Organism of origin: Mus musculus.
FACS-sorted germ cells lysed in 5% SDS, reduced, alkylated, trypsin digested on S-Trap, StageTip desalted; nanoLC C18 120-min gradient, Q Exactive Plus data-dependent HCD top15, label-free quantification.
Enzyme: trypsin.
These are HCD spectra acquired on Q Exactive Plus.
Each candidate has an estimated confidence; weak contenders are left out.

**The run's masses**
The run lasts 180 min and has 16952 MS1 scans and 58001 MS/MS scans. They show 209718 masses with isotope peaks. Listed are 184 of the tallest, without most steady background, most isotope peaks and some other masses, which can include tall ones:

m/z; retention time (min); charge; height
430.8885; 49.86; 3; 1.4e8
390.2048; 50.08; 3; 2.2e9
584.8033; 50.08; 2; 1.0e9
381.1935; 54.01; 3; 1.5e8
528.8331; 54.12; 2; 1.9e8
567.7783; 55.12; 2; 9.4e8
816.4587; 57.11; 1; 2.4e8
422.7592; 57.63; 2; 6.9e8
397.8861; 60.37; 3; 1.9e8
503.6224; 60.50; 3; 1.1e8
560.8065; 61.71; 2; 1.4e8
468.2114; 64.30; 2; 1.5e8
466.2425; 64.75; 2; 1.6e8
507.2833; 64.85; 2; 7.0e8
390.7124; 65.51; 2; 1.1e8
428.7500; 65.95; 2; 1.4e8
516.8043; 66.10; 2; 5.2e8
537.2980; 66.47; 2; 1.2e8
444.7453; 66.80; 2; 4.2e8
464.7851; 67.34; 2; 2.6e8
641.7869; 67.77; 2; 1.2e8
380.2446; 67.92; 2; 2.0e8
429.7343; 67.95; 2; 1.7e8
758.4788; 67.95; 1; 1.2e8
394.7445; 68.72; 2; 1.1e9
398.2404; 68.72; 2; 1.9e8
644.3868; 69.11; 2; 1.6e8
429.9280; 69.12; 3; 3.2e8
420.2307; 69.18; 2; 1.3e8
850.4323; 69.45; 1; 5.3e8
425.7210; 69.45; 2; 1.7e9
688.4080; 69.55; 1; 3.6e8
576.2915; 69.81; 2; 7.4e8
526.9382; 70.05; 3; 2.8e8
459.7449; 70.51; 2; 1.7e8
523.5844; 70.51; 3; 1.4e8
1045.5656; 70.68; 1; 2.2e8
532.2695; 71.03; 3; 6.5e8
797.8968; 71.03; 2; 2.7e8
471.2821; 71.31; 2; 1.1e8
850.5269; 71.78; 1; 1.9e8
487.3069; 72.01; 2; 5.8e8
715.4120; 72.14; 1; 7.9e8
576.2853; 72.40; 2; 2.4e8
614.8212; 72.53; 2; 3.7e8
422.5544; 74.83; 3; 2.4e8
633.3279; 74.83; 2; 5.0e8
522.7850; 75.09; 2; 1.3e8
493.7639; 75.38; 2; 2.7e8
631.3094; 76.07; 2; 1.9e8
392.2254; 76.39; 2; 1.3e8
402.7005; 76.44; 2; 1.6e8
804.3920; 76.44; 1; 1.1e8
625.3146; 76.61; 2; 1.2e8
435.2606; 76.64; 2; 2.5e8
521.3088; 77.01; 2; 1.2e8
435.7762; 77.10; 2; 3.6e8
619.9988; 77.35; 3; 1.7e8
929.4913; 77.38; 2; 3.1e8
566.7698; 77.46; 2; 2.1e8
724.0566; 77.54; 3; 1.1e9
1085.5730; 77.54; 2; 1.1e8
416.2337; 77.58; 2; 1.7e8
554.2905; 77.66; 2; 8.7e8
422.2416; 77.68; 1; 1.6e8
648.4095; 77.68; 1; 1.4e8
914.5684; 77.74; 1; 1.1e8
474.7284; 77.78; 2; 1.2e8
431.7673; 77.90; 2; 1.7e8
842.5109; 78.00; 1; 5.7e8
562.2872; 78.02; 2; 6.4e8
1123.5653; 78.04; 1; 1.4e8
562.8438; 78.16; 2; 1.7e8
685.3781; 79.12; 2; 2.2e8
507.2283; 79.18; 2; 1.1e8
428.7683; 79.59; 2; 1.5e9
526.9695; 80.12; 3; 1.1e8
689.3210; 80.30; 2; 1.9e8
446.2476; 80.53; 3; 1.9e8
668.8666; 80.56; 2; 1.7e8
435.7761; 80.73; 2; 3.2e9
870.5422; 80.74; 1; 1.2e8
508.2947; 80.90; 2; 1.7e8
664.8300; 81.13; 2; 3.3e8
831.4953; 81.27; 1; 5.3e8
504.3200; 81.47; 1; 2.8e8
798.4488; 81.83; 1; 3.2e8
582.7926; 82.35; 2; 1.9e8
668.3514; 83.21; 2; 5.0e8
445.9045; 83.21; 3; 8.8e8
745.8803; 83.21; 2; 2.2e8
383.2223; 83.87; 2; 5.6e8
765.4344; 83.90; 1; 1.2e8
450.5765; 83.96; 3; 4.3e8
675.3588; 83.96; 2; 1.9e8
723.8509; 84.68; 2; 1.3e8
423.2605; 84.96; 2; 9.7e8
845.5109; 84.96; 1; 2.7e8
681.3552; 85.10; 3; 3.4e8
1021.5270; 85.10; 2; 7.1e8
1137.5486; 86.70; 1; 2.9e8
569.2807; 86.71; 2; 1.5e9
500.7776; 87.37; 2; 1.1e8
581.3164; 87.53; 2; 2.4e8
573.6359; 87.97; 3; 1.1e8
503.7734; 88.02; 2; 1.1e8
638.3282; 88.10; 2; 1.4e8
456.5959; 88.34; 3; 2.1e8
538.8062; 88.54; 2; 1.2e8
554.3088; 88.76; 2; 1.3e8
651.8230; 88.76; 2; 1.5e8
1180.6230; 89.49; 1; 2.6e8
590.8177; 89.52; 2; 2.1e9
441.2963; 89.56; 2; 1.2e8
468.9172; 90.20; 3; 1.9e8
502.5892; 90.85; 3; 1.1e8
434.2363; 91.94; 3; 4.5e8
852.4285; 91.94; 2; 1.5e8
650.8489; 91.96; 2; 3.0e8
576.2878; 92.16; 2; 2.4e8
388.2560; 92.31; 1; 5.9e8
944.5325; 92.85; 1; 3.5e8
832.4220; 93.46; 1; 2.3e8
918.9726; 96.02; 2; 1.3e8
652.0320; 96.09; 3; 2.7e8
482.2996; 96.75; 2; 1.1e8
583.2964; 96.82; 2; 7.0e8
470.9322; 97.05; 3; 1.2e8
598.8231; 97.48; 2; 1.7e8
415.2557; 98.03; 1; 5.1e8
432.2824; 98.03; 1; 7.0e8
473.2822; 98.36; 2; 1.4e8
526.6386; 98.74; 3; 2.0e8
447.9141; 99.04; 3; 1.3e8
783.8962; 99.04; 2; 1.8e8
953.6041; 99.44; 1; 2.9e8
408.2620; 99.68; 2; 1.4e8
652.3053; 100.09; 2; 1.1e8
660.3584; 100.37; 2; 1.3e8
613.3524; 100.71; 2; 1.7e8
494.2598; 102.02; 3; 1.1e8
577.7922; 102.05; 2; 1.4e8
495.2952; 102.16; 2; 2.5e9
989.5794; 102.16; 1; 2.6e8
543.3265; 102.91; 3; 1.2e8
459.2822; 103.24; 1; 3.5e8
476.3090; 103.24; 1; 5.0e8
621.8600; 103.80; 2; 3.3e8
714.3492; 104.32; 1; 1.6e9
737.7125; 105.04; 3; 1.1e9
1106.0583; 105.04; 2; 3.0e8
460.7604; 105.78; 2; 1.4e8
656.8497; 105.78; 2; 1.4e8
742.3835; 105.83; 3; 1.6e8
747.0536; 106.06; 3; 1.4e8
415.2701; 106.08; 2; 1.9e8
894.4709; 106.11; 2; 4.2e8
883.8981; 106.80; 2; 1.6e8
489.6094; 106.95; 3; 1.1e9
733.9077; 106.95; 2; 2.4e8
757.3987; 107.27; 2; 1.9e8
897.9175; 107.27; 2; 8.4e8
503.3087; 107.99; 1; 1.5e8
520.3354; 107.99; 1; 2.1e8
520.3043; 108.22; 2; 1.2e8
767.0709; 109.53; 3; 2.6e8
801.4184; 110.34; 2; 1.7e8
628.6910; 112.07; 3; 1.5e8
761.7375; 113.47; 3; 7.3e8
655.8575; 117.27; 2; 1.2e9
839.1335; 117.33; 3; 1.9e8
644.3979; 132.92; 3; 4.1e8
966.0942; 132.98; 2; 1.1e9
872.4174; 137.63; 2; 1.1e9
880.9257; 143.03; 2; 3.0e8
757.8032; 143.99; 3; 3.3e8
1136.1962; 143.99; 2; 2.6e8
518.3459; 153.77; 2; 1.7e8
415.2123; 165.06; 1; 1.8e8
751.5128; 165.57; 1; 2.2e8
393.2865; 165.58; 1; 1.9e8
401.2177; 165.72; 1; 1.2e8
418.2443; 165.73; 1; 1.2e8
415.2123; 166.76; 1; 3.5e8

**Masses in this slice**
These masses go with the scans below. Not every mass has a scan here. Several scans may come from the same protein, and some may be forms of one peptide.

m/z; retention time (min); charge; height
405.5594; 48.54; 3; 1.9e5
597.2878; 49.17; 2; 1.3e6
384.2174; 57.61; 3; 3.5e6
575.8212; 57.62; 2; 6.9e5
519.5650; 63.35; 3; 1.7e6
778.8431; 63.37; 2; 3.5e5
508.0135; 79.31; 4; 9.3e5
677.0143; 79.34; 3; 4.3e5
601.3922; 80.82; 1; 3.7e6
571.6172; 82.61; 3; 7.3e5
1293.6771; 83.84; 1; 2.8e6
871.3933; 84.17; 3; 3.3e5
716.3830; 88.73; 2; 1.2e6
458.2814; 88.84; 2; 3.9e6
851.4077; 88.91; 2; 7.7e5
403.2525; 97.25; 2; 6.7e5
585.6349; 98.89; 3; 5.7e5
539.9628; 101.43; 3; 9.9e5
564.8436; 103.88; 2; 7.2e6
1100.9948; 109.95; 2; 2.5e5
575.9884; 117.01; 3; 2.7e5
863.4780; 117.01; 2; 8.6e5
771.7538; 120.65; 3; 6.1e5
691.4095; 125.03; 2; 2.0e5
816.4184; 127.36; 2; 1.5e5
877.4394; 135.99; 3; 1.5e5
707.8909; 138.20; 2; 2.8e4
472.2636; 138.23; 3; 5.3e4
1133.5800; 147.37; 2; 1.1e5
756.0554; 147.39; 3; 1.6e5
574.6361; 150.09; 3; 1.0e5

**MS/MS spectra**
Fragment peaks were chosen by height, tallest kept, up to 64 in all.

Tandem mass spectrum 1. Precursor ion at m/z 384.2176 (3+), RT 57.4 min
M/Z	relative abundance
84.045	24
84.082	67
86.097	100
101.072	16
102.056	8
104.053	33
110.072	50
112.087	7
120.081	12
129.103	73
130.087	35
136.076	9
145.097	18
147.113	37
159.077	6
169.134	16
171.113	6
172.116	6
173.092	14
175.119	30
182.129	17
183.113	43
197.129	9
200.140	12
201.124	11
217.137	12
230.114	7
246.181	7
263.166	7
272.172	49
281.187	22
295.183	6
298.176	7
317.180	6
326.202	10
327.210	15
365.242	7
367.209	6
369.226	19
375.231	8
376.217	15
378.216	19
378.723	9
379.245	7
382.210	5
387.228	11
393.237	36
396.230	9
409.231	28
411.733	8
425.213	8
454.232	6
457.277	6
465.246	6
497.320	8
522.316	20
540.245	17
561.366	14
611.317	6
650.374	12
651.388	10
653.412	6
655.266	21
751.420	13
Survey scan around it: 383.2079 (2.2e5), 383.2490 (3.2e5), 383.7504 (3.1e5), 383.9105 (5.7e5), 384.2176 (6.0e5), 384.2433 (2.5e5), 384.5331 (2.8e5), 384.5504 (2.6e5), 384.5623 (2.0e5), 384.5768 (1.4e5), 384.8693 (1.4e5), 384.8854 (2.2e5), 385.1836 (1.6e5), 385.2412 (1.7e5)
Possible identities:
  QVTATQLHPR	confident, 99%
Protein: Predicted gene 4779 (Gm4779, A0A1B0GR91)
Peak labels:
86.097	Imm-L/I
110.072	Imm-H
272.172	y2
175.119	y1
409.231	y3
84.045	Imm-Q-NH3
522.316	y4
378.216	prec-H2O^3
101.072	a1
376.217	y6^2
751.420	y6
200.140	a2
650.374	y5
411.733	y7^2
112.087	Imm-R-NH3
611.317	b6-H2O
367.209	y6-H2O^2
317.180	y5-NH3^2
382.210	b4-H2O

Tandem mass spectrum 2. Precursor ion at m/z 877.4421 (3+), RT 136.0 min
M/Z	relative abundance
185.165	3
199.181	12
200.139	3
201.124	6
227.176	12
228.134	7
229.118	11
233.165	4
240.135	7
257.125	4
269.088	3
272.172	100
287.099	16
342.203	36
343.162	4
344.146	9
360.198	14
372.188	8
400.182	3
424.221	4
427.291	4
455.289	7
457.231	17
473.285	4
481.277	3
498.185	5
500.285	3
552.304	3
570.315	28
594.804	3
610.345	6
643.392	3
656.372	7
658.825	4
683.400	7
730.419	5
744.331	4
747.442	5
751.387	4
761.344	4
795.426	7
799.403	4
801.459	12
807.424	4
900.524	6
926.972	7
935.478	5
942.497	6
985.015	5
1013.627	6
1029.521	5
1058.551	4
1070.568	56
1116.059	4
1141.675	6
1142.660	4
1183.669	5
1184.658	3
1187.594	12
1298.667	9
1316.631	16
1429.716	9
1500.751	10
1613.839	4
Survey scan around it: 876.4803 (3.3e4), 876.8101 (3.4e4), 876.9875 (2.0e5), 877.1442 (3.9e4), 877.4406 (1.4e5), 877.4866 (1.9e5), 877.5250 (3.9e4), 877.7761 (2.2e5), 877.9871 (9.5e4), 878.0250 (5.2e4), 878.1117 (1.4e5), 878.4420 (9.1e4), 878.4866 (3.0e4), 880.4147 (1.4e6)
Possible identities:
  GDNLDFVQQLAIEGTSFGQHIANR	confident, 99%
Protein: Predicted gene 4779 (Gm4779, A0A1B0GR91)
Peak labels:
1316.631	y12
287.099	b3
360.198	y3
1187.594	y11
1500.751	b14
1429.716	y13
372.188	a4
926.972	y17-NH3^2
795.426	y7
610.345	y5
942.497	y8
1029.521	y9
935.478	y17^2
498.185	b5-NH3
985.015	y18^2
1116.059	y20^2
473.285	y4
1613.839	y15
807.424	y15^2
343.162	internal-DNL
1058.551	y19^2
658.825	y12^2
744.331	b7-NH3
761.344	b7
269.088	b3-H2O
400.182	b4
Likely interfering peptide: ILDIDIPMSVGVIDPR (2+), giving b2 227.176, y2 272.172, b3 342.203, b4 455.289, y4 500.285, b5 570.315, y6 656.372, b6 683.400, y10 1070.568

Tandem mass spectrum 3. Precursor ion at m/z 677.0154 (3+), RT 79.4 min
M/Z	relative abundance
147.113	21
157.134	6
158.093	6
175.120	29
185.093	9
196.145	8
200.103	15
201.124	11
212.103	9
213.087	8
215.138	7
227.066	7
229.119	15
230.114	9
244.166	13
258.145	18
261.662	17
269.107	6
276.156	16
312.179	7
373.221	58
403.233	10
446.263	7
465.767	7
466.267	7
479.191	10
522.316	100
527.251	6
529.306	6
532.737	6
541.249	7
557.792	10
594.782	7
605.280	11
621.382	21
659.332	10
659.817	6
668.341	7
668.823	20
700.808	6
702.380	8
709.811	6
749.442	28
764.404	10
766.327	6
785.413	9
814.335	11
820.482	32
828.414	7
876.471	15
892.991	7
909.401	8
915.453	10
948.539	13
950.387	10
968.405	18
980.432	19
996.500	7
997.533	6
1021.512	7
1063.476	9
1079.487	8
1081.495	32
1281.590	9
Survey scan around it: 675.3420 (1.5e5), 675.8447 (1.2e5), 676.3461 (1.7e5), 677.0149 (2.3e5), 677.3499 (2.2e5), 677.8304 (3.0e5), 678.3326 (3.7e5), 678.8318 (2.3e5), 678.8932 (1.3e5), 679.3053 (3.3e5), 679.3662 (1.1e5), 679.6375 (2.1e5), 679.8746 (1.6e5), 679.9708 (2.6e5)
Possible identities:
  EDNSPRDPGLQAQVPLHR	confident, 99%
Protein: Predicted gene 4779 (Gm4779, A0A1B0GR91)
Peak labels:
522.316	y4
1081.495	b10
820.482	y7
175.120	y1
749.442	y6
621.382	y5
968.405	b9
261.662	y4^2
200.103	internal-QA
948.539	y8
814.335	b7
605.280	b11^2
185.093	internal-SP
1063.476	b10-H2O
213.087	internal-DP
541.249	b10^2
227.066	b2-H2O
312.179	y2
892.991	y16^2
532.737	b10-NH3^2
158.093	y1-NH3

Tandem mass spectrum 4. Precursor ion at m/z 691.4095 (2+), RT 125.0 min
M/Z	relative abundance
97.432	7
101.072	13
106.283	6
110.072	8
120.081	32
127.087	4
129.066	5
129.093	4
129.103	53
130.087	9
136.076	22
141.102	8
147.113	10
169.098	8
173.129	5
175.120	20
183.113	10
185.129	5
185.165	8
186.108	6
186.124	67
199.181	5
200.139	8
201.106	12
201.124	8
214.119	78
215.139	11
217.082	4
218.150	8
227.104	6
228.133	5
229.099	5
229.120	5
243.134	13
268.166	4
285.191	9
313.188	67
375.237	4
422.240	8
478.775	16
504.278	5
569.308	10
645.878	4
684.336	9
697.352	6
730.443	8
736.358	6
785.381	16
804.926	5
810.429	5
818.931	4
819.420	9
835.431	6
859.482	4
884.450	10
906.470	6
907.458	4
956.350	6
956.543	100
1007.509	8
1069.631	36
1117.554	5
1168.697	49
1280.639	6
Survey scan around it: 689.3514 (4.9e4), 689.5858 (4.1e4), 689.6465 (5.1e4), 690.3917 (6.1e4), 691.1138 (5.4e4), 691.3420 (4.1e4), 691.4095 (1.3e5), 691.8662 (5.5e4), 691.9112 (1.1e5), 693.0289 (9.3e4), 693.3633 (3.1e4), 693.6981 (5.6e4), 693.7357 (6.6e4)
Possible identities:
  NVVLPELIELSR	confident, 99%
Protein: Serine/threonine-protein phosphatase 4 regulatory subunit 4 (Ppp4r4, Q8C0Y0)
Peak labels:
956.543	y8
214.119	b2
313.188	b3
186.124	a2
1168.697	y10
1069.631	y9
175.120	y1
478.775	y8^2
243.134	internal-EL
215.139	internal-EL-CO
183.113	internal-LS-H2O
285.191	a3
201.124	internal-LS
730.443	y6
227.104	internal-PE
173.129	internal-LS-CO
504.278	y4
859.482	y7
375.237	y3

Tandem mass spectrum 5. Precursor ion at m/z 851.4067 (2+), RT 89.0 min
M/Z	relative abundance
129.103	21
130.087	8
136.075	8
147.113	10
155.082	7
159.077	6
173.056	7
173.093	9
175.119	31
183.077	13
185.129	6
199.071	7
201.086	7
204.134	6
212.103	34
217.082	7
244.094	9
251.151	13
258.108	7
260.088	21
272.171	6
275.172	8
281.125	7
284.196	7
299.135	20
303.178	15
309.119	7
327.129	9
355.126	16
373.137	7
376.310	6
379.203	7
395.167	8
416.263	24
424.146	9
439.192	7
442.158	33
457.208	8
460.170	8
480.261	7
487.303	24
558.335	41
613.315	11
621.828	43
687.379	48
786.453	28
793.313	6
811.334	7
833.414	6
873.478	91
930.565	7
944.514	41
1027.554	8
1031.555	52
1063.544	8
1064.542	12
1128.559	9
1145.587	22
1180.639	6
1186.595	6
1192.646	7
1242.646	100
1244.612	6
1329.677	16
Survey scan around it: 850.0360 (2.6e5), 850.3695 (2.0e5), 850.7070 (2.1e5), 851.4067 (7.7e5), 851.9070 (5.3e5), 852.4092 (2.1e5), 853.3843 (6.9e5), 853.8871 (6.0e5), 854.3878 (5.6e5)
Possible identities:
  EAGDSPNSASVEAALQR	confident, 99%
Protein: Integrator complex assembly factor BRAT1 (Brat1, Q8C3R1)
Peak labels:
1242.646	y12
873.478	y8
1031.555	y10
687.379	y6
621.828	y12^2
558.335	y5
944.514	y9
212.103	internal-PN
442.158	b5-H2O
175.119	y1
786.453	y7
487.303	y4
416.263	y3
1145.587	y11
260.088	internal-GDS
299.135	internal-SPN
1329.677	y13
355.126	b4-H2O
303.178	y2
183.077	b2-H2O
613.315	y12-NH3^2
1128.559	y11-NH3
244.094	internal-AGD
173.093	a2
457.208	internal-PNSAS
460.170	b5
258.108	b3
173.056	internal-GD
201.086	b2
373.137	b4
281.125	internal-SPN-H2O
811.334	b9-H2O
159.077	internal-SA
185.129	internal-AL

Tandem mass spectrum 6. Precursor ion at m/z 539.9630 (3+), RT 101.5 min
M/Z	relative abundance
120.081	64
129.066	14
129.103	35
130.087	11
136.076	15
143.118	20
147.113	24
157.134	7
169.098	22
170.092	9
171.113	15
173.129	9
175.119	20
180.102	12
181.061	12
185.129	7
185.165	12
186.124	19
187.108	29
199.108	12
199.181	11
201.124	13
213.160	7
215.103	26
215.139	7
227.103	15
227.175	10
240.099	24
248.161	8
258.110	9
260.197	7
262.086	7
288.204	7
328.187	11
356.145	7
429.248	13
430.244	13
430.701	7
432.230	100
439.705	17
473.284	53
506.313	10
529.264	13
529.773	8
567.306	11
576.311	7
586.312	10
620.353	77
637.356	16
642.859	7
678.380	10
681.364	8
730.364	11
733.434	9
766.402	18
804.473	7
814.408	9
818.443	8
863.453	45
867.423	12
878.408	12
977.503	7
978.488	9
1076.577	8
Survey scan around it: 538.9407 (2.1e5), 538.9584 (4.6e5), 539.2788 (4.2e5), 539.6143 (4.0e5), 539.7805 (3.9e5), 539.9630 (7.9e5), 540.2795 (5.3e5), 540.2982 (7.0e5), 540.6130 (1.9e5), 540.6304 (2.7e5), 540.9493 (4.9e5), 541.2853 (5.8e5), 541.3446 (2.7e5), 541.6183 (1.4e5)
Possible identities:
  EQVGKVDEIFGQLR	confident, 99%
Protein: H/ACA ribonucleoprotein complex subunit 1 (Gar1, Q9CY66)
Peak labels:
620.353	y5
120.081	Imm-F
473.284	y4
240.099	b2-H2O
175.119	y1
867.423	b8-H2O
258.110	b2
733.434	y6
1076.577	y9
977.503	y8
288.204	y2

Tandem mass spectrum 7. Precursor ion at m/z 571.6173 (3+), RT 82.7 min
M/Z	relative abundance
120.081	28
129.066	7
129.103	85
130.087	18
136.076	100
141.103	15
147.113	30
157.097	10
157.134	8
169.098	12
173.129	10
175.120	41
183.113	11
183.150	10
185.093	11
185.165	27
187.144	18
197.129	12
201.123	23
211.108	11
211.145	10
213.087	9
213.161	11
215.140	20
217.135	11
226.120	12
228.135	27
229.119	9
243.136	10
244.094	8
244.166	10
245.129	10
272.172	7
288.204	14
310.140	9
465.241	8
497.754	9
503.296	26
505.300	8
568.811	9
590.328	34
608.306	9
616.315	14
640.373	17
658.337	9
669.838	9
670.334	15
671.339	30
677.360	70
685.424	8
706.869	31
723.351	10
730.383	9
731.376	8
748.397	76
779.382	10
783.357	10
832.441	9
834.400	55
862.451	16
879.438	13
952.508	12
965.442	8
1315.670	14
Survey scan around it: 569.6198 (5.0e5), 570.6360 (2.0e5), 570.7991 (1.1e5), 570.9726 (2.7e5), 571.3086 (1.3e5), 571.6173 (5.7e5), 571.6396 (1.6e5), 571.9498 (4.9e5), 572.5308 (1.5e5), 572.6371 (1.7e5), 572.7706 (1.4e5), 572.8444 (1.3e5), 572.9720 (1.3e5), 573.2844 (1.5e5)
Possible identities:
  NKLEADYMASSSQLR	fairly confident, 95%
Protein: Structural maintenance of chromosomes protein 5 (Smc5, Q8CG46)
Peak labels:
136.076	Imm-Y
748.397	y7
677.360	y6
834.400	b7
175.120	y1
590.328	y5
671.339	b6
503.296	y4
215.140	internal-LE-CO
288.204	y2
879.438	y8
226.120	b2-NH3
243.136	internal-LE
730.383	y7-H2O
731.376	y7-NH3
965.442	b8

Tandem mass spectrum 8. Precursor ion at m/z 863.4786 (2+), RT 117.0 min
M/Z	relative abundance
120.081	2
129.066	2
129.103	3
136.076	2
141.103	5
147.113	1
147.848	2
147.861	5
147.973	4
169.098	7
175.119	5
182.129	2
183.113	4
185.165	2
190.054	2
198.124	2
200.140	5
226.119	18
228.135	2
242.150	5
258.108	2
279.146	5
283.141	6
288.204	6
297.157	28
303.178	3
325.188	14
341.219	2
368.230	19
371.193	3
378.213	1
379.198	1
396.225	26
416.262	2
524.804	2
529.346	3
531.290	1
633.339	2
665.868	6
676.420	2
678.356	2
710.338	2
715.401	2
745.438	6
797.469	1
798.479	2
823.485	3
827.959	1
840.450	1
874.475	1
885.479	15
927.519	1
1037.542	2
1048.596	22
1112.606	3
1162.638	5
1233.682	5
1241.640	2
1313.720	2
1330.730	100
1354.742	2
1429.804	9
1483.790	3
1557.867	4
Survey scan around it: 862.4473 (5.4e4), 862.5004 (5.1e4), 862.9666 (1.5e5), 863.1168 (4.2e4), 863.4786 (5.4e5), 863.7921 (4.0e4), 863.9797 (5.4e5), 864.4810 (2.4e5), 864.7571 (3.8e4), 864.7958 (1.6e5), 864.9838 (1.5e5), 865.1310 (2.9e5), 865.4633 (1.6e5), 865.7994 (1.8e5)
Possible identities:
  APQVPANPQFFLIQR	confident, 99%
Protein: Predicted gene 4779 (Gm4779, A0A1B0GR91)
Peak labels:
1330.730	y11
297.157	b3
396.225	b4
1048.596	y8
368.230	a4
226.119	internal-PQ
325.188	internal-PQV
1429.804	y12
169.098	b2
283.141	internal-PAN
665.868	y11^2
1233.682	y10
200.140	internal-QV-CO
1162.638	y9
279.146	b3-H2O
242.150	internal-IQ
141.103	a2
175.119	y1
1557.867	y13
303.178	y2
823.485	y6
529.346	y4
416.262	y3
228.135	internal-QV
715.401	y12^2
676.420	y5
198.124	internal-PQ-CO
633.339	internal-PQFFL
120.081	Imm-F
524.804	y8^2
678.356	b7
378.213	b4-H2O
827.959	y14^2
379.198	b4-NH3

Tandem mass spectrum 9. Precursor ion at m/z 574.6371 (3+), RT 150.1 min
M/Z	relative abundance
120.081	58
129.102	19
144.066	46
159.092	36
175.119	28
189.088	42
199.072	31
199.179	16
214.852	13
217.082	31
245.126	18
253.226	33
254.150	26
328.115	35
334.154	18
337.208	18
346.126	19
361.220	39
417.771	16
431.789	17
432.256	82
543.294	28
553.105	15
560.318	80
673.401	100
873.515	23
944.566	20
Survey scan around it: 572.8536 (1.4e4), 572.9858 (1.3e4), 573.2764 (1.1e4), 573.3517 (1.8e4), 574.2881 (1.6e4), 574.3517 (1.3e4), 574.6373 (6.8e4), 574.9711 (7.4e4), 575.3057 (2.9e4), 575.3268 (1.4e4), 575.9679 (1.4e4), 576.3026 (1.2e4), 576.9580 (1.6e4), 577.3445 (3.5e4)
Possible identities:
  DTEWFVATVLQAVSR	confident, 99%
Protein: Integrator complex assembly factor BRAT1 (Brat1, Q8C3R1)
Peak labels:
673.401	y6
432.256	y4
560.318	y5
120.081	Imm-F
189.088	a2
361.220	y3
159.092	Imm-W
328.115	b3-H2O
199.072	b2-H2O
217.082	b2
543.294	y5-NH3
175.119	y1
873.515	y8
944.566	y9
346.126	b3
245.126	y2-NH3
334.154	internal-WF
337.208	y6^2

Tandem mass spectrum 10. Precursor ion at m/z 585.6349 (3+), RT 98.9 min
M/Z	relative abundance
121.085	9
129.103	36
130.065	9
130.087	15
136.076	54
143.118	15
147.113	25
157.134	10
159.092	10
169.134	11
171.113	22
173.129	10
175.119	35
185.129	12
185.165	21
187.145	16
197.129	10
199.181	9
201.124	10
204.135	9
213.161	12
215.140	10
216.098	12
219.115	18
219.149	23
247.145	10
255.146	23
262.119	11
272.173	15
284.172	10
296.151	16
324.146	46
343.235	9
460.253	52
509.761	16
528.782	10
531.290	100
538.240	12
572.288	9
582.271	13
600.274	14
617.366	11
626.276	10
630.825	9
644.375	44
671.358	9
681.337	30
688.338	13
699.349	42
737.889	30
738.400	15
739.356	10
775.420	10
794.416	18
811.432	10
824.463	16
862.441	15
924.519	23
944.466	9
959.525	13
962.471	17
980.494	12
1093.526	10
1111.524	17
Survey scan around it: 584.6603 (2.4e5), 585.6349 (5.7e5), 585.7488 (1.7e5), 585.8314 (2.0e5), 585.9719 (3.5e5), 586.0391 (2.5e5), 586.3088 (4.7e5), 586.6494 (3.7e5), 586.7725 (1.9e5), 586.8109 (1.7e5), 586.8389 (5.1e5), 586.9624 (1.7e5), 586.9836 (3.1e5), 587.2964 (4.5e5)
Possible identities:
  ESFVHVPPSMLASTPR	confident, 99%
Protein: Predicted gene 4779 (Gm4779, A0A1B0GR91)
Peak labels:
531.290	y5
460.253	y4
644.375	y6
699.349	b6
175.119	y1
681.337	b6-H2O
255.146	y2-NH3
1111.524	b10
962.471	b9-H2O
272.173	y2
862.441	y8
600.274	b5
582.271	b5-H2O
980.494	b9
1093.526	b10-H2O
528.782	y10^2
775.420	y7
671.358	a6
572.288	a5

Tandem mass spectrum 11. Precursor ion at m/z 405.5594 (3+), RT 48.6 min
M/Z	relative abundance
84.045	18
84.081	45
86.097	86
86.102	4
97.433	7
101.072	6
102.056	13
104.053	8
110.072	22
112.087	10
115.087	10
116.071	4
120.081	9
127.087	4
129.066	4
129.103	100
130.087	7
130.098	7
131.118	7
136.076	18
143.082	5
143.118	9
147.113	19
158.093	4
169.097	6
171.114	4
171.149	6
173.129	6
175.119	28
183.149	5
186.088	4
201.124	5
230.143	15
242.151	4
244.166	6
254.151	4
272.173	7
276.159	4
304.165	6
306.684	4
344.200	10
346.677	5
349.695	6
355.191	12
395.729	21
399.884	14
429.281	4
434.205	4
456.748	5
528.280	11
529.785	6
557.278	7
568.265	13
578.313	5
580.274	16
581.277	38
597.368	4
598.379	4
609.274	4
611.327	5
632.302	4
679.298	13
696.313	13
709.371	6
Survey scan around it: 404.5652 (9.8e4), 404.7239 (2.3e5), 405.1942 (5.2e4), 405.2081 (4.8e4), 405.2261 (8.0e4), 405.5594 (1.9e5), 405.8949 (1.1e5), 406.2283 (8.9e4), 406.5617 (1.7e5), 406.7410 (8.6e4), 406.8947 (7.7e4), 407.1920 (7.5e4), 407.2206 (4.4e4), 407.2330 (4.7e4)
Possible identities:
  RIEEIDRQR	fairly confident, 95%
Protein: Structural maintenance of chromosomes protein 5 (Smc5, Q8CG46)
Peak labels:
86.097	Imm-L/I
175.119	y1
84.045	Imm-E-H2O
230.143	y3^2
399.884	prec-NH3^3
102.056	Imm-E
528.280	b4
344.200	y5^2
112.087	Imm-R-NH3
557.278	y4-NH3
529.785	y8^2
101.072	Imm-Q
456.748	b7^2
127.087	b2-NH3^2
158.093	y1-NH3

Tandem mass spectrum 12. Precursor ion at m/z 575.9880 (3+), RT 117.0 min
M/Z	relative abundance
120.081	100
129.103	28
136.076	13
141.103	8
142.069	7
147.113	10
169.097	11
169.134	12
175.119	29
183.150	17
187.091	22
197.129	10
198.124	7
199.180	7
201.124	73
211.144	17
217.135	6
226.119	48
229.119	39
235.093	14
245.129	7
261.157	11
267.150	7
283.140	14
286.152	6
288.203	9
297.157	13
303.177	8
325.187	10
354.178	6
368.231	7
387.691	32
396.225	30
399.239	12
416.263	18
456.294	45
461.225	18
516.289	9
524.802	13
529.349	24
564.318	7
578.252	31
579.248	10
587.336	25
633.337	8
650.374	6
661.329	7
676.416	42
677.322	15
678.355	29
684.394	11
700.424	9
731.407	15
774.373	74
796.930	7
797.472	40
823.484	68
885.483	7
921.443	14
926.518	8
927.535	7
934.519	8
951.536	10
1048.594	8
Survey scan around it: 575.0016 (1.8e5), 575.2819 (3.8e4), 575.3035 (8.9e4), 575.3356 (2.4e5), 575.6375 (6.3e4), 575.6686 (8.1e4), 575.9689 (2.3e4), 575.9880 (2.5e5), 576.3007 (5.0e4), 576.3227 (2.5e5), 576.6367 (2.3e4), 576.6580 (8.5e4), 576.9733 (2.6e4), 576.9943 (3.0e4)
The same neutral mass as scan 8, at another charge and at about the same time. The peaks in common include scan 8's y1, y2, y3, y4, y5, y6, y8 and y8^2.
Possible identities:
  APQVPANPQFFLIQR	confident, 99%
Protein: Predicted gene 4779 (Gm4779, A0A1B0GR91)
Peak labels:
120.081	Imm-F
823.484	y6
676.416	y5
396.225	b4
678.355	b7
175.119	y1
529.349	y4
416.263	y3
283.140	internal-PAN
524.802	y8^2
297.157	b3
399.239	y3-NH3
169.097	b2
951.536	y7
325.187	internal-PQV
516.289	y8-NH3^2
1048.594	y8
303.177	y2
633.337	internal-PQFFL
934.519	y7-NH3
141.103	a2
368.231	a4
661.329	b7-NH3
564.318	b6
286.152	y2-NH3
Likely interfering peptide: LKEAELLEPLMPAIR (3+), giving y2 288.203, y4 456.294, y5 587.336, b6 684.394, y6 700.424, y7 797.472, b8 926.518

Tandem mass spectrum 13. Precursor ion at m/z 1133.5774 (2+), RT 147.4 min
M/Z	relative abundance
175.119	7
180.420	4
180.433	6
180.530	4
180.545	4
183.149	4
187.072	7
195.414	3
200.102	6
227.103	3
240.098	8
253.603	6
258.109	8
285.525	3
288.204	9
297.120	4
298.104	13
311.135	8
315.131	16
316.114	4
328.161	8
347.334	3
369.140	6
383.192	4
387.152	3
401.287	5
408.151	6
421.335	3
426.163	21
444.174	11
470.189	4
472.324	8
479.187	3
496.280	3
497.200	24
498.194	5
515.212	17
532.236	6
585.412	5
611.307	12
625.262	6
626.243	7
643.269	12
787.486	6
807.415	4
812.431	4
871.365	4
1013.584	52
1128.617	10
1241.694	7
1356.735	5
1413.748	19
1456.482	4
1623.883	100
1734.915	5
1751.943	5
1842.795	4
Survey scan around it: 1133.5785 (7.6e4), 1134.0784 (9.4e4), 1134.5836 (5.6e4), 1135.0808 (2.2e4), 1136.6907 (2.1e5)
Possible identities:
  EGEQAQPLGDLDPEAMLAILR	confident, 99%
Protein: Integrator complex assembly factor BRAT1 (Brat1, Q8C3R1)
Peak labels:
1623.883	y15
1013.584	y9
497.200	b5-H2O
426.163	b4-H2O
1413.748	y13
515.212	b5
315.131	internal-GEQ
298.104	b3-H2O
611.307	internal-PLGDLD
643.269	b6
444.174	b4
1128.617	y10
288.204	y2
258.109	internal-EQ
472.324	y4
240.098	internal-EQ-H2O
328.161	internal-QAQ
1241.694	y11
187.072	b2
175.119	y1
626.243	b6-NH3
200.102	internal-QA
787.486	y7
625.262	b6-H2O
1751.943	y16
1356.735	y12
401.287	y3
585.412	y5
1734.915	y16-NH3
383.192	internal-PLGD
297.120	internal-GEQ-H2O
316.114	b3
227.103	internal-PE
496.280	internal-PLGDL

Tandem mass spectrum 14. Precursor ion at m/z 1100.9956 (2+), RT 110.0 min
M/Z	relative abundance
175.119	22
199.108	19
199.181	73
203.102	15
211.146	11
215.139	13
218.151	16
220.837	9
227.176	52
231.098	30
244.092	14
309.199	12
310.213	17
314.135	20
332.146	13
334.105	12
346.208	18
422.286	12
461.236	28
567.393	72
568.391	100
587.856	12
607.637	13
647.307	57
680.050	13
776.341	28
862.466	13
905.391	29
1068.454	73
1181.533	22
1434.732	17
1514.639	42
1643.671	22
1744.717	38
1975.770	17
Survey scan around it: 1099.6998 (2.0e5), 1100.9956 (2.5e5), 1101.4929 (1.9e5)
Possible identities:
  LLTETEDW(+31.99)LYEEGEDQAK	fairly confident, 90%
Protein: Heat shock protein 105 kDa (Hsph1, Q61699)
Peak labels:
1068.454	y9
199.181	a2
647.307	y6
227.176	b2
1514.639	y12
1744.717	y14
231.098	internal-TE
905.391	y8
776.341	y7
461.236	y4
1181.533	y10
1643.671	y13
314.135	internal-TET-H2O
346.208	y3
310.213	b3-H2O
218.151	y2
203.102	internal-TE-CO
244.092	internal-DQ
332.146	internal-TET
215.139	internal-LT
334.105	internal-DW(+31.99)

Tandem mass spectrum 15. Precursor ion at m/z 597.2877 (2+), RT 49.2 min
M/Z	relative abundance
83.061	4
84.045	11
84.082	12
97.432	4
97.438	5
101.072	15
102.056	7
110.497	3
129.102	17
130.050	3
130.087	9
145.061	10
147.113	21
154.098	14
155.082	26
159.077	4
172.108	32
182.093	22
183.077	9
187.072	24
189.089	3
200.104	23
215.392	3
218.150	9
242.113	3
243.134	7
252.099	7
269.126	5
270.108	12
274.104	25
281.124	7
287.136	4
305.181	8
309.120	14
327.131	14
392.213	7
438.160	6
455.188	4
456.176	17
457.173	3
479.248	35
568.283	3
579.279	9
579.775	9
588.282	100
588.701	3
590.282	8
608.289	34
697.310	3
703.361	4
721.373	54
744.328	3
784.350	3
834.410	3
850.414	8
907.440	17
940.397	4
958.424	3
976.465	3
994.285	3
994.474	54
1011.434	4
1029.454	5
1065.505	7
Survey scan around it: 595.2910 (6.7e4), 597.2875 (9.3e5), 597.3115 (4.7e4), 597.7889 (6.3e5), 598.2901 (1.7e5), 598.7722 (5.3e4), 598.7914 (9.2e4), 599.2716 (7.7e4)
Possible identities:
  QASGELESSSAK	confident, 99%
Protein: Predicted gene 4779 (Gm4779, A0A1B0GR91)
Peak labels:
588.282	prec-H2O^2
994.474	y10
721.373	y7
479.248	y5
608.289	y6
172.108	a2
274.104	internal-SGE
187.072	internal-GE
200.104	b2
182.093	b2-H2O
147.113	y1
907.440	y9
456.176	b5-NH3
129.102	y1-H2O
101.072	a1
327.131	b4-NH3
84.082	Imm-K-NH3
270.108	b3-NH3
84.045	Imm-E-H2O
145.061	internal-SG
183.077	b2-NH3
218.150	y2
130.087	y1-NH3
850.414	y8
305.181	y3
590.282	y6-H2O
102.056	Imm-E
243.134	internal-EL
392.213	y4
1065.505	y11
1029.454	b11-H2O
269.126	b3-H2O
159.077	internal-AS
455.188	b5-H2O
703.361	y7-H2O
287.136	b3
697.310	b7-H2O
784.350	b8-H2O
976.465	y10-H2O

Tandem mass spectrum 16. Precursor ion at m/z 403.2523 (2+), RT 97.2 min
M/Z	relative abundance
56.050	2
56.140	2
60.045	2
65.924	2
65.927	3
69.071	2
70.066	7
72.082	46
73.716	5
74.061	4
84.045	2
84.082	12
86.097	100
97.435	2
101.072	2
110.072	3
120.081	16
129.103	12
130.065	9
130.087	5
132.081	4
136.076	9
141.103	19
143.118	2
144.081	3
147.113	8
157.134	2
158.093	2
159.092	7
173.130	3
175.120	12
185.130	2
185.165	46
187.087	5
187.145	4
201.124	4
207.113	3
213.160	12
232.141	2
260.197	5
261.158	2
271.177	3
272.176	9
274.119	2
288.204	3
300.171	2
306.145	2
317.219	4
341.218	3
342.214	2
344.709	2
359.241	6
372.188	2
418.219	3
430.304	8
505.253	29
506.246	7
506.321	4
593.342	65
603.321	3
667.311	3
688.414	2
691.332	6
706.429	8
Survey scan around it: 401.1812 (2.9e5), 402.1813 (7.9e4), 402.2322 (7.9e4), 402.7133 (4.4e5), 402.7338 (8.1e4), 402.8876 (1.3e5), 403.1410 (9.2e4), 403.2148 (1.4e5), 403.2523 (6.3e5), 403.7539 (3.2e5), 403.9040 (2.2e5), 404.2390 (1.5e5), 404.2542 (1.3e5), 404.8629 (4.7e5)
Possible identities:
  VLSFALR	fairly confident, 90%
Protein: Integrator complex assembly factor BRAT1 (Brat1, Q8C3R1)
Peak labels:
86.097	Imm-L/I
593.342	y5
72.082	Imm-V
185.165	a2
120.081	Imm-F
175.120	y1
213.160	b2
706.429	y6
359.241	y3
201.124	internal-LS
173.130	internal-LS-CO
271.177	y2-NH3
288.204	y2
688.414	y6-H2O
342.214	y3-NH3
306.145	internal-SFA
158.093	y1-NH3
344.709	y6-H2O^2
60.045	Imm-S
157.134	internal-AL-CO
185.130	internal-AL

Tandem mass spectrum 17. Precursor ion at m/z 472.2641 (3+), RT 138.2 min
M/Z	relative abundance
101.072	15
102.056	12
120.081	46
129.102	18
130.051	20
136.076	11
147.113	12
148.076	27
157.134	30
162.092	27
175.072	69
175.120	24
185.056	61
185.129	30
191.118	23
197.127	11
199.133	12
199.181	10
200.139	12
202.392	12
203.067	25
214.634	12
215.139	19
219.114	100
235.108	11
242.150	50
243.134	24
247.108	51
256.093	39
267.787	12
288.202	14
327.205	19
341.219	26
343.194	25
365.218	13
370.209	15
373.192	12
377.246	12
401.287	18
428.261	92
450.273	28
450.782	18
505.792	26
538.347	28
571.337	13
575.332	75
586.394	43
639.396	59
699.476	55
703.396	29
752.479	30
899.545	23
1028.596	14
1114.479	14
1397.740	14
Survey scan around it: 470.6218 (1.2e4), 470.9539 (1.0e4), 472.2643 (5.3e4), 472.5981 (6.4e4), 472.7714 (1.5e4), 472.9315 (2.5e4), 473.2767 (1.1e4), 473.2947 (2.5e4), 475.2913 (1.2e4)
Possible identities:
  DSALEFLTHLIR	confident, 99%
Protein: Integrator complex assembly factor BRAT1 (Brat1, Q8C3R1)
Peak labels:
175.072	a2
185.056	b2-H2O
639.396	y5
120.081	Imm-F
256.093	b3-H2O
752.479	y6
538.347	y4
450.273	y7^2
505.792	y8-H2O^2
203.067	b2
175.120	y1
899.545	y7
401.287	y3
1028.596	y8
288.202	y2
571.337	y9^2
102.056	Imm-E

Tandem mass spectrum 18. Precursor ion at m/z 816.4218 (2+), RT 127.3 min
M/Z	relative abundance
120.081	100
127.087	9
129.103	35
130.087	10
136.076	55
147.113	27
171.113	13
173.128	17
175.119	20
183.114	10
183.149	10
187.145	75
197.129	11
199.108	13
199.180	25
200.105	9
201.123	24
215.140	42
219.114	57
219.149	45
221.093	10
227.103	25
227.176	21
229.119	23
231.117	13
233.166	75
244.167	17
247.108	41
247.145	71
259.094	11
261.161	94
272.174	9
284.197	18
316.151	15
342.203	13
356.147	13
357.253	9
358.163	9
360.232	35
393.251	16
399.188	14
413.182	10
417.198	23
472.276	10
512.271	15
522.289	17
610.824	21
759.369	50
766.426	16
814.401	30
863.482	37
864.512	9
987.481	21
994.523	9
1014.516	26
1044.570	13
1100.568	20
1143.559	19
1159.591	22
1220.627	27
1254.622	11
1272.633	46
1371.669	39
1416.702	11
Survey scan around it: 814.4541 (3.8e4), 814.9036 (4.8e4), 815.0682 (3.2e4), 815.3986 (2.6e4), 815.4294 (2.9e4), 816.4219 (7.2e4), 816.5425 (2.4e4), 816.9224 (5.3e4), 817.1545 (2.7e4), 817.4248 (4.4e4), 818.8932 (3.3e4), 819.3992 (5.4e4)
Possible identities:
  IFVEESIYEEFVK	fairly confident, 90%
Protein: Retinal dehydrogenase 2 (Aldh1a2, Q62148)
Peak labels:
120.081	Imm-F
261.161	b2
233.166	a2
136.076	Imm-Y
1371.669	y11
129.103	y1-H2O
360.232	b3
814.401	y6
147.113	y1
1014.516	y8
1143.559	y9
522.289	y4
393.251	y3
399.188	y6-NH3^2
130.087	y1-NH3
358.163	internal-VEE

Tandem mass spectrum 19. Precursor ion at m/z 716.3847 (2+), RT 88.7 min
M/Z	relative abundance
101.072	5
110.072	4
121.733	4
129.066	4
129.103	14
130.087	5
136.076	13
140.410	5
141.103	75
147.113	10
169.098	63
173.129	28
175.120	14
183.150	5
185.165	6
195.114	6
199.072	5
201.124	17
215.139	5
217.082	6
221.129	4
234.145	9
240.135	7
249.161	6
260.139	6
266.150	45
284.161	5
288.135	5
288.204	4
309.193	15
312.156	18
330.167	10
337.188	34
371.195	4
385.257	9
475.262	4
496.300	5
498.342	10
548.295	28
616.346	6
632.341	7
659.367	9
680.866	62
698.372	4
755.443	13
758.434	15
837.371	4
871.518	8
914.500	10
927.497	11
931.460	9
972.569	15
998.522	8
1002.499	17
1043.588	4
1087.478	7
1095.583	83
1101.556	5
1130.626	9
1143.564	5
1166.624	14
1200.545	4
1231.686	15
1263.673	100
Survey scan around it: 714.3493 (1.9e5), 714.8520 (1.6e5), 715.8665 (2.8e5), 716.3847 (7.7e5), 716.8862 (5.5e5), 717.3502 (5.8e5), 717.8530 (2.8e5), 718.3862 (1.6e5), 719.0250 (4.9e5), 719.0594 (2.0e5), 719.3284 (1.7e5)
Possible identities:
  APPAPAGDQELPLR	confident, 99%
Protein: Predicted gene 4779 (Gm4779, A0A1B0GR91)
Peak labels:
1263.673	y12
1095.583	y10
141.103	a2
169.098	b2
680.866	y13^2
266.150	b3
337.188	b4
548.295	y10^2
309.193	a4
1166.624	y11
175.120	y1
755.443	y6
927.497	y8
498.342	y4
385.257	y3
998.522	y9
632.341	y12^2
240.135	internal-APA
195.114	internal-PP
101.072	Imm-Q
288.204	y2
371.195	internal-QEL
129.066	internal-AG

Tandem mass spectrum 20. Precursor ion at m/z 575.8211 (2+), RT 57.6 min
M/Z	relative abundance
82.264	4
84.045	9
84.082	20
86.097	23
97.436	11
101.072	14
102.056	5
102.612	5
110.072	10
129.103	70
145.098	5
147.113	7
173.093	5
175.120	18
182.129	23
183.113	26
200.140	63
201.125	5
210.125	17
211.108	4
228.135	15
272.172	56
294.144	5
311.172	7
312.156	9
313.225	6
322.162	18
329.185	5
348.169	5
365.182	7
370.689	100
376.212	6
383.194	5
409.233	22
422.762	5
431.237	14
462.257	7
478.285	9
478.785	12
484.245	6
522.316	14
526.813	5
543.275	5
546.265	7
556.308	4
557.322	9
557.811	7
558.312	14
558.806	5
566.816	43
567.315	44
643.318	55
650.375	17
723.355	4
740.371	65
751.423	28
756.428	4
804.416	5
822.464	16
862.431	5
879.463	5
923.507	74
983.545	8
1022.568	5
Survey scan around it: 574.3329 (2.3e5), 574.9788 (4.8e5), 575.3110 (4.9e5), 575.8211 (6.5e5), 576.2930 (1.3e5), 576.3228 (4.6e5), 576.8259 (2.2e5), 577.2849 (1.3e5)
Same neutral mass as scan 1, in a different charge state and at about the same time. Recurring here: that scan's y1, y2, y3, y4, y5, y6 and y6^2.
Possible identities:
  QVTATQLHPR	confident, 99%
Protein: Predicted gene 4779 (Gm4779, A0A1B0GR91)
Peak labels:
923.507	y8
200.140	a2
272.172	y2
567.315	prec-NH3^2
566.816	prec-H2O^2
751.423	y6
183.113	internal-VT-H2O
86.097	Imm-L/I
409.233	y3
175.120	y1
210.125	b2-H2O
650.375	y5
822.464	y7
228.135	b2
431.237	b8-H2O^2
101.072	a1
522.316	y4
110.072	Imm-H
84.045	Imm-Q-NH3
312.156	b3-NH3
462.257	y8^2
311.172	b3-H2O
376.212	y6^2
484.245	b5-NH3
201.125	internal-VT
173.093	internal-TA
862.431	b8-NH3
329.185	b3
145.098	internal-TA-CO
879.463	b8
1022.568	y9
383.194	b4-NH3
211.108	b2-NH3

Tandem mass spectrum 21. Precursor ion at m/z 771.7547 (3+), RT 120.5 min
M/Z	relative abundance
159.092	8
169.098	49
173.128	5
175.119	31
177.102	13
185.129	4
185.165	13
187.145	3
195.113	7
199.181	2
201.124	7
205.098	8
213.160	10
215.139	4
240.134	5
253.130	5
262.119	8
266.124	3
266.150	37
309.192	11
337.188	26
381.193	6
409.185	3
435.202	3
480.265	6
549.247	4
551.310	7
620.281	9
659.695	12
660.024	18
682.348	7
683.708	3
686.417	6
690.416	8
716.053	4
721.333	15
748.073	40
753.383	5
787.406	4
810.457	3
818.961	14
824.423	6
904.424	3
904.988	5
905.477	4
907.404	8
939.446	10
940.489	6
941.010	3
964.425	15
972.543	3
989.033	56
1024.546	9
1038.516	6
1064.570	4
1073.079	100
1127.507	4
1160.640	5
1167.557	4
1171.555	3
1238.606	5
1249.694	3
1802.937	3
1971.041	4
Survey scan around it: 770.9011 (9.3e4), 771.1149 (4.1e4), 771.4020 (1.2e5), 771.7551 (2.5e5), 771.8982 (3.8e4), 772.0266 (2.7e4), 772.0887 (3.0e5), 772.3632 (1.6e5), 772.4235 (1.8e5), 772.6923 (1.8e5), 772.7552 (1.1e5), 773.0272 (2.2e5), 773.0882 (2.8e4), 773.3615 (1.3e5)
Against scan 19, this peptide measures about 881.49 Da heavier. The peaks in common include that scan's b2, b3, b4 and y1. Shifted by that mass, divided by the ion's charge: scan 19's y10^2 to 989.033 (y18^2 here), y12^2 to 1073.079 (y20^2 here).
Possible identities:
  APPAPAGDQELPLRLPFPVGDR	fairly confident, 90%
Protein: Predicted gene 4779 (Gm4779, A0A1B0GR91)
Peak labels:
1073.079	y20^2
989.033	y18^2
169.098	b2
748.073	y21^3
266.150	b3
175.119	y1
337.188	b4
818.961	y14^2
309.192	a4
1024.546	y19^2
690.416	y12^2
195.113	internal-PP
240.134	internal-APA
904.988	y16^2
1064.570	y20-NH3^2
787.406	y7
810.457	y14-NH3^2

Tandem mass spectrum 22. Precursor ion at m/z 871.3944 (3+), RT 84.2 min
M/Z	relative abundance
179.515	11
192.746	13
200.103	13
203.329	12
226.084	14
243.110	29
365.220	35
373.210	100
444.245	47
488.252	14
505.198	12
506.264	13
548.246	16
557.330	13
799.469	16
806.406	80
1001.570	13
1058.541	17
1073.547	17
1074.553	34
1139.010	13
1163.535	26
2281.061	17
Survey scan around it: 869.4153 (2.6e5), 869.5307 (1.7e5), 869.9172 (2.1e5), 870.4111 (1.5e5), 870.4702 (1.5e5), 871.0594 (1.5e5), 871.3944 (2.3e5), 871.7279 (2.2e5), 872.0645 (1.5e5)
Possible identities:
  SAQNFDDNFNENGTEEGGKIAPEK selected as M+1	tentative, 55%
Protein: DnaJ homolog subfamily C member 21 (Dnajc21, E9Q8D0), if the peptide is right
Peak labels:
373.210	y3
444.245	y4
548.246	b5
799.469	y8
557.330	y5

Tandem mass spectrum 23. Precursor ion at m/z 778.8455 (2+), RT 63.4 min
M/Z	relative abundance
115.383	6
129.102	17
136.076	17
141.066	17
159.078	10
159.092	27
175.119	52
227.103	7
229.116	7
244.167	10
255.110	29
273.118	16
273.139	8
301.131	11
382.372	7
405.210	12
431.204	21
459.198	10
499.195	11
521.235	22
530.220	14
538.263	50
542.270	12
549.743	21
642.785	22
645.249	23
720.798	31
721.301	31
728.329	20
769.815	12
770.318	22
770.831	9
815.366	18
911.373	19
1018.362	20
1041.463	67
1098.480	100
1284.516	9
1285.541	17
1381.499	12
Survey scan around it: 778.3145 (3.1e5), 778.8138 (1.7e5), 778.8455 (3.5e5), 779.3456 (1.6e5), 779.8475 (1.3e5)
Possible identities:
  GTNWGPESGEHTER	confident, 99%
Protein: Predicted gene 4779 (Gm4779, A0A1B0GR91)
Peak labels:
1098.480	y10
1041.463	y9
175.119	y1
255.110	b3-H2O
159.092	Imm-W
521.235	y9^2
770.318	prec-NH3^2
642.785	y11^2
549.743	y10^2
431.204	a4
728.329	y6
815.366	y7
141.066	b2-H2O
273.118	b3
542.270	y4
405.210	y3
301.131	internal-NW
499.195	b5-NH3
159.078	b2
459.198	b4
227.103	internal-PE
Likely interfering peptide: DREEDEEDAYER (2+), giving b4 530.220, y4 538.263, b5 645.249, y7 911.373, b8 1018.362, b11 1381.499

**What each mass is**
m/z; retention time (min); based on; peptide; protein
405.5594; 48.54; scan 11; RIEEIDRQR; Smc5
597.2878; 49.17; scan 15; QASGELESSSAK; Predicted gene 4779 (A0A1B0GR91)
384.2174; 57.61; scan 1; QVTATQLHPR; Predicted gene 4779 (A0A1B0GR91)
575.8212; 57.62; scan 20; QVTATQLHPR; Predicted gene 4779 (A0A1B0GR91)
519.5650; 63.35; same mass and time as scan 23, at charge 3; GTNWGPESGEHTER; Predicted gene 4779 (A0A1B0GR91)
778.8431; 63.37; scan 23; GTNWGPESGEHTER; Predicted gene 4779 (A0A1B0GR91)
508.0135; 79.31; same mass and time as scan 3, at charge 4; EDNSPRDPGLQAQVPLHR; Predicted gene 4779 (A0A1B0GR91)
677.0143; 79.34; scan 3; EDNSPRDPGLQAQVPLHR; Predicted gene 4779 (A0A1B0GR91)
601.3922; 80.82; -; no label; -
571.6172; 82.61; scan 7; NKLEADYMASSSQLR; Smc5
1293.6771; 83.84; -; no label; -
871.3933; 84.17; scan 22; SAQNFDDNFNENGTEEGGKIAPEK selected as M+1 (uncertain); Dnajc21, if the peptide is right
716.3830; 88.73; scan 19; APPAPAGDQELPLR; Predicted gene 4779 (A0A1B0GR91)
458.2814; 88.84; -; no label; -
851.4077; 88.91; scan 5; EAGDSPNSASVEAALQR; Brat1
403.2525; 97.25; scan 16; VLSFALR; Brat1
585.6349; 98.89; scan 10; ESFVHVPPSMLASTPR; Predicted gene 4779 (A0A1B0GR91)
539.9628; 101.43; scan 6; EQVGKVDEIFGQLR; Gar1
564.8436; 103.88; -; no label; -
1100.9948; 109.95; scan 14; LLTETEDW(+31.99)LYEEGEDQAK; Hsph1
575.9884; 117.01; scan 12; APQVPANPQFFLIQR; Predicted gene 4779 (A0A1B0GR91)
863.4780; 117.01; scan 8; APQVPANPQFFLIQR; Predicted gene 4779 (A0A1B0GR91)
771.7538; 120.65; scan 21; APPAPAGDQELPLRLPFPVGDR; Predicted gene 4779 (A0A1B0GR91)
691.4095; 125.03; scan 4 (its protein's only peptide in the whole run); NVVLPELIELSR; Ppp4r4 (rests on one peptide)
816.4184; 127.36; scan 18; IFVEESIYEEFVK; Aldh1a2
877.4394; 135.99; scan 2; GDNLDFVQQLAIEGTSFGQHIANR; Predicted gene 4779 (A0A1B0GR91)
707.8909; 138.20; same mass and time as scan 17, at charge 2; DSALEFLTHLIR; Brat1
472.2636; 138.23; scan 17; DSALEFLTHLIR; Brat1
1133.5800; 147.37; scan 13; EGEQAQPLGDLDPEAMLAILR; Brat1
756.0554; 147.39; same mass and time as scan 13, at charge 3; EGEQAQPLGDLDPEAMLAILR; Brat1
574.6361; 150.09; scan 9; DTEWFVATVLQAVSR; Brat1

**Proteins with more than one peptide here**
- Scans 1, 2, 3, 8, 10, 12, 15, 19, 20, 21 and 23: 9 peptides of Predicted gene 4779 (Gm4779, A0A1B0GR91). These scans cover residues 11-24, 85-108, 152-161, 238-253, 262-273, 441-458, 480-494 and 500-521 of its 561 residues.
- Scans 5, 9, 13, 16 and 17: 5 peptides of Integrator complex assembly factor BRAT1 (Brat1, Q8C3R1). These scans cover residues 72-78, 518-529, 631-645, 739-755 and 758-778 of its 822 residues.
- Scans 7 and 11: 2 peptides of Structural maintenance of chromosomes protein 5 (Smc5, Q8CG46). These scans cover residues 309-317 and 782-796 of its 1101 residues.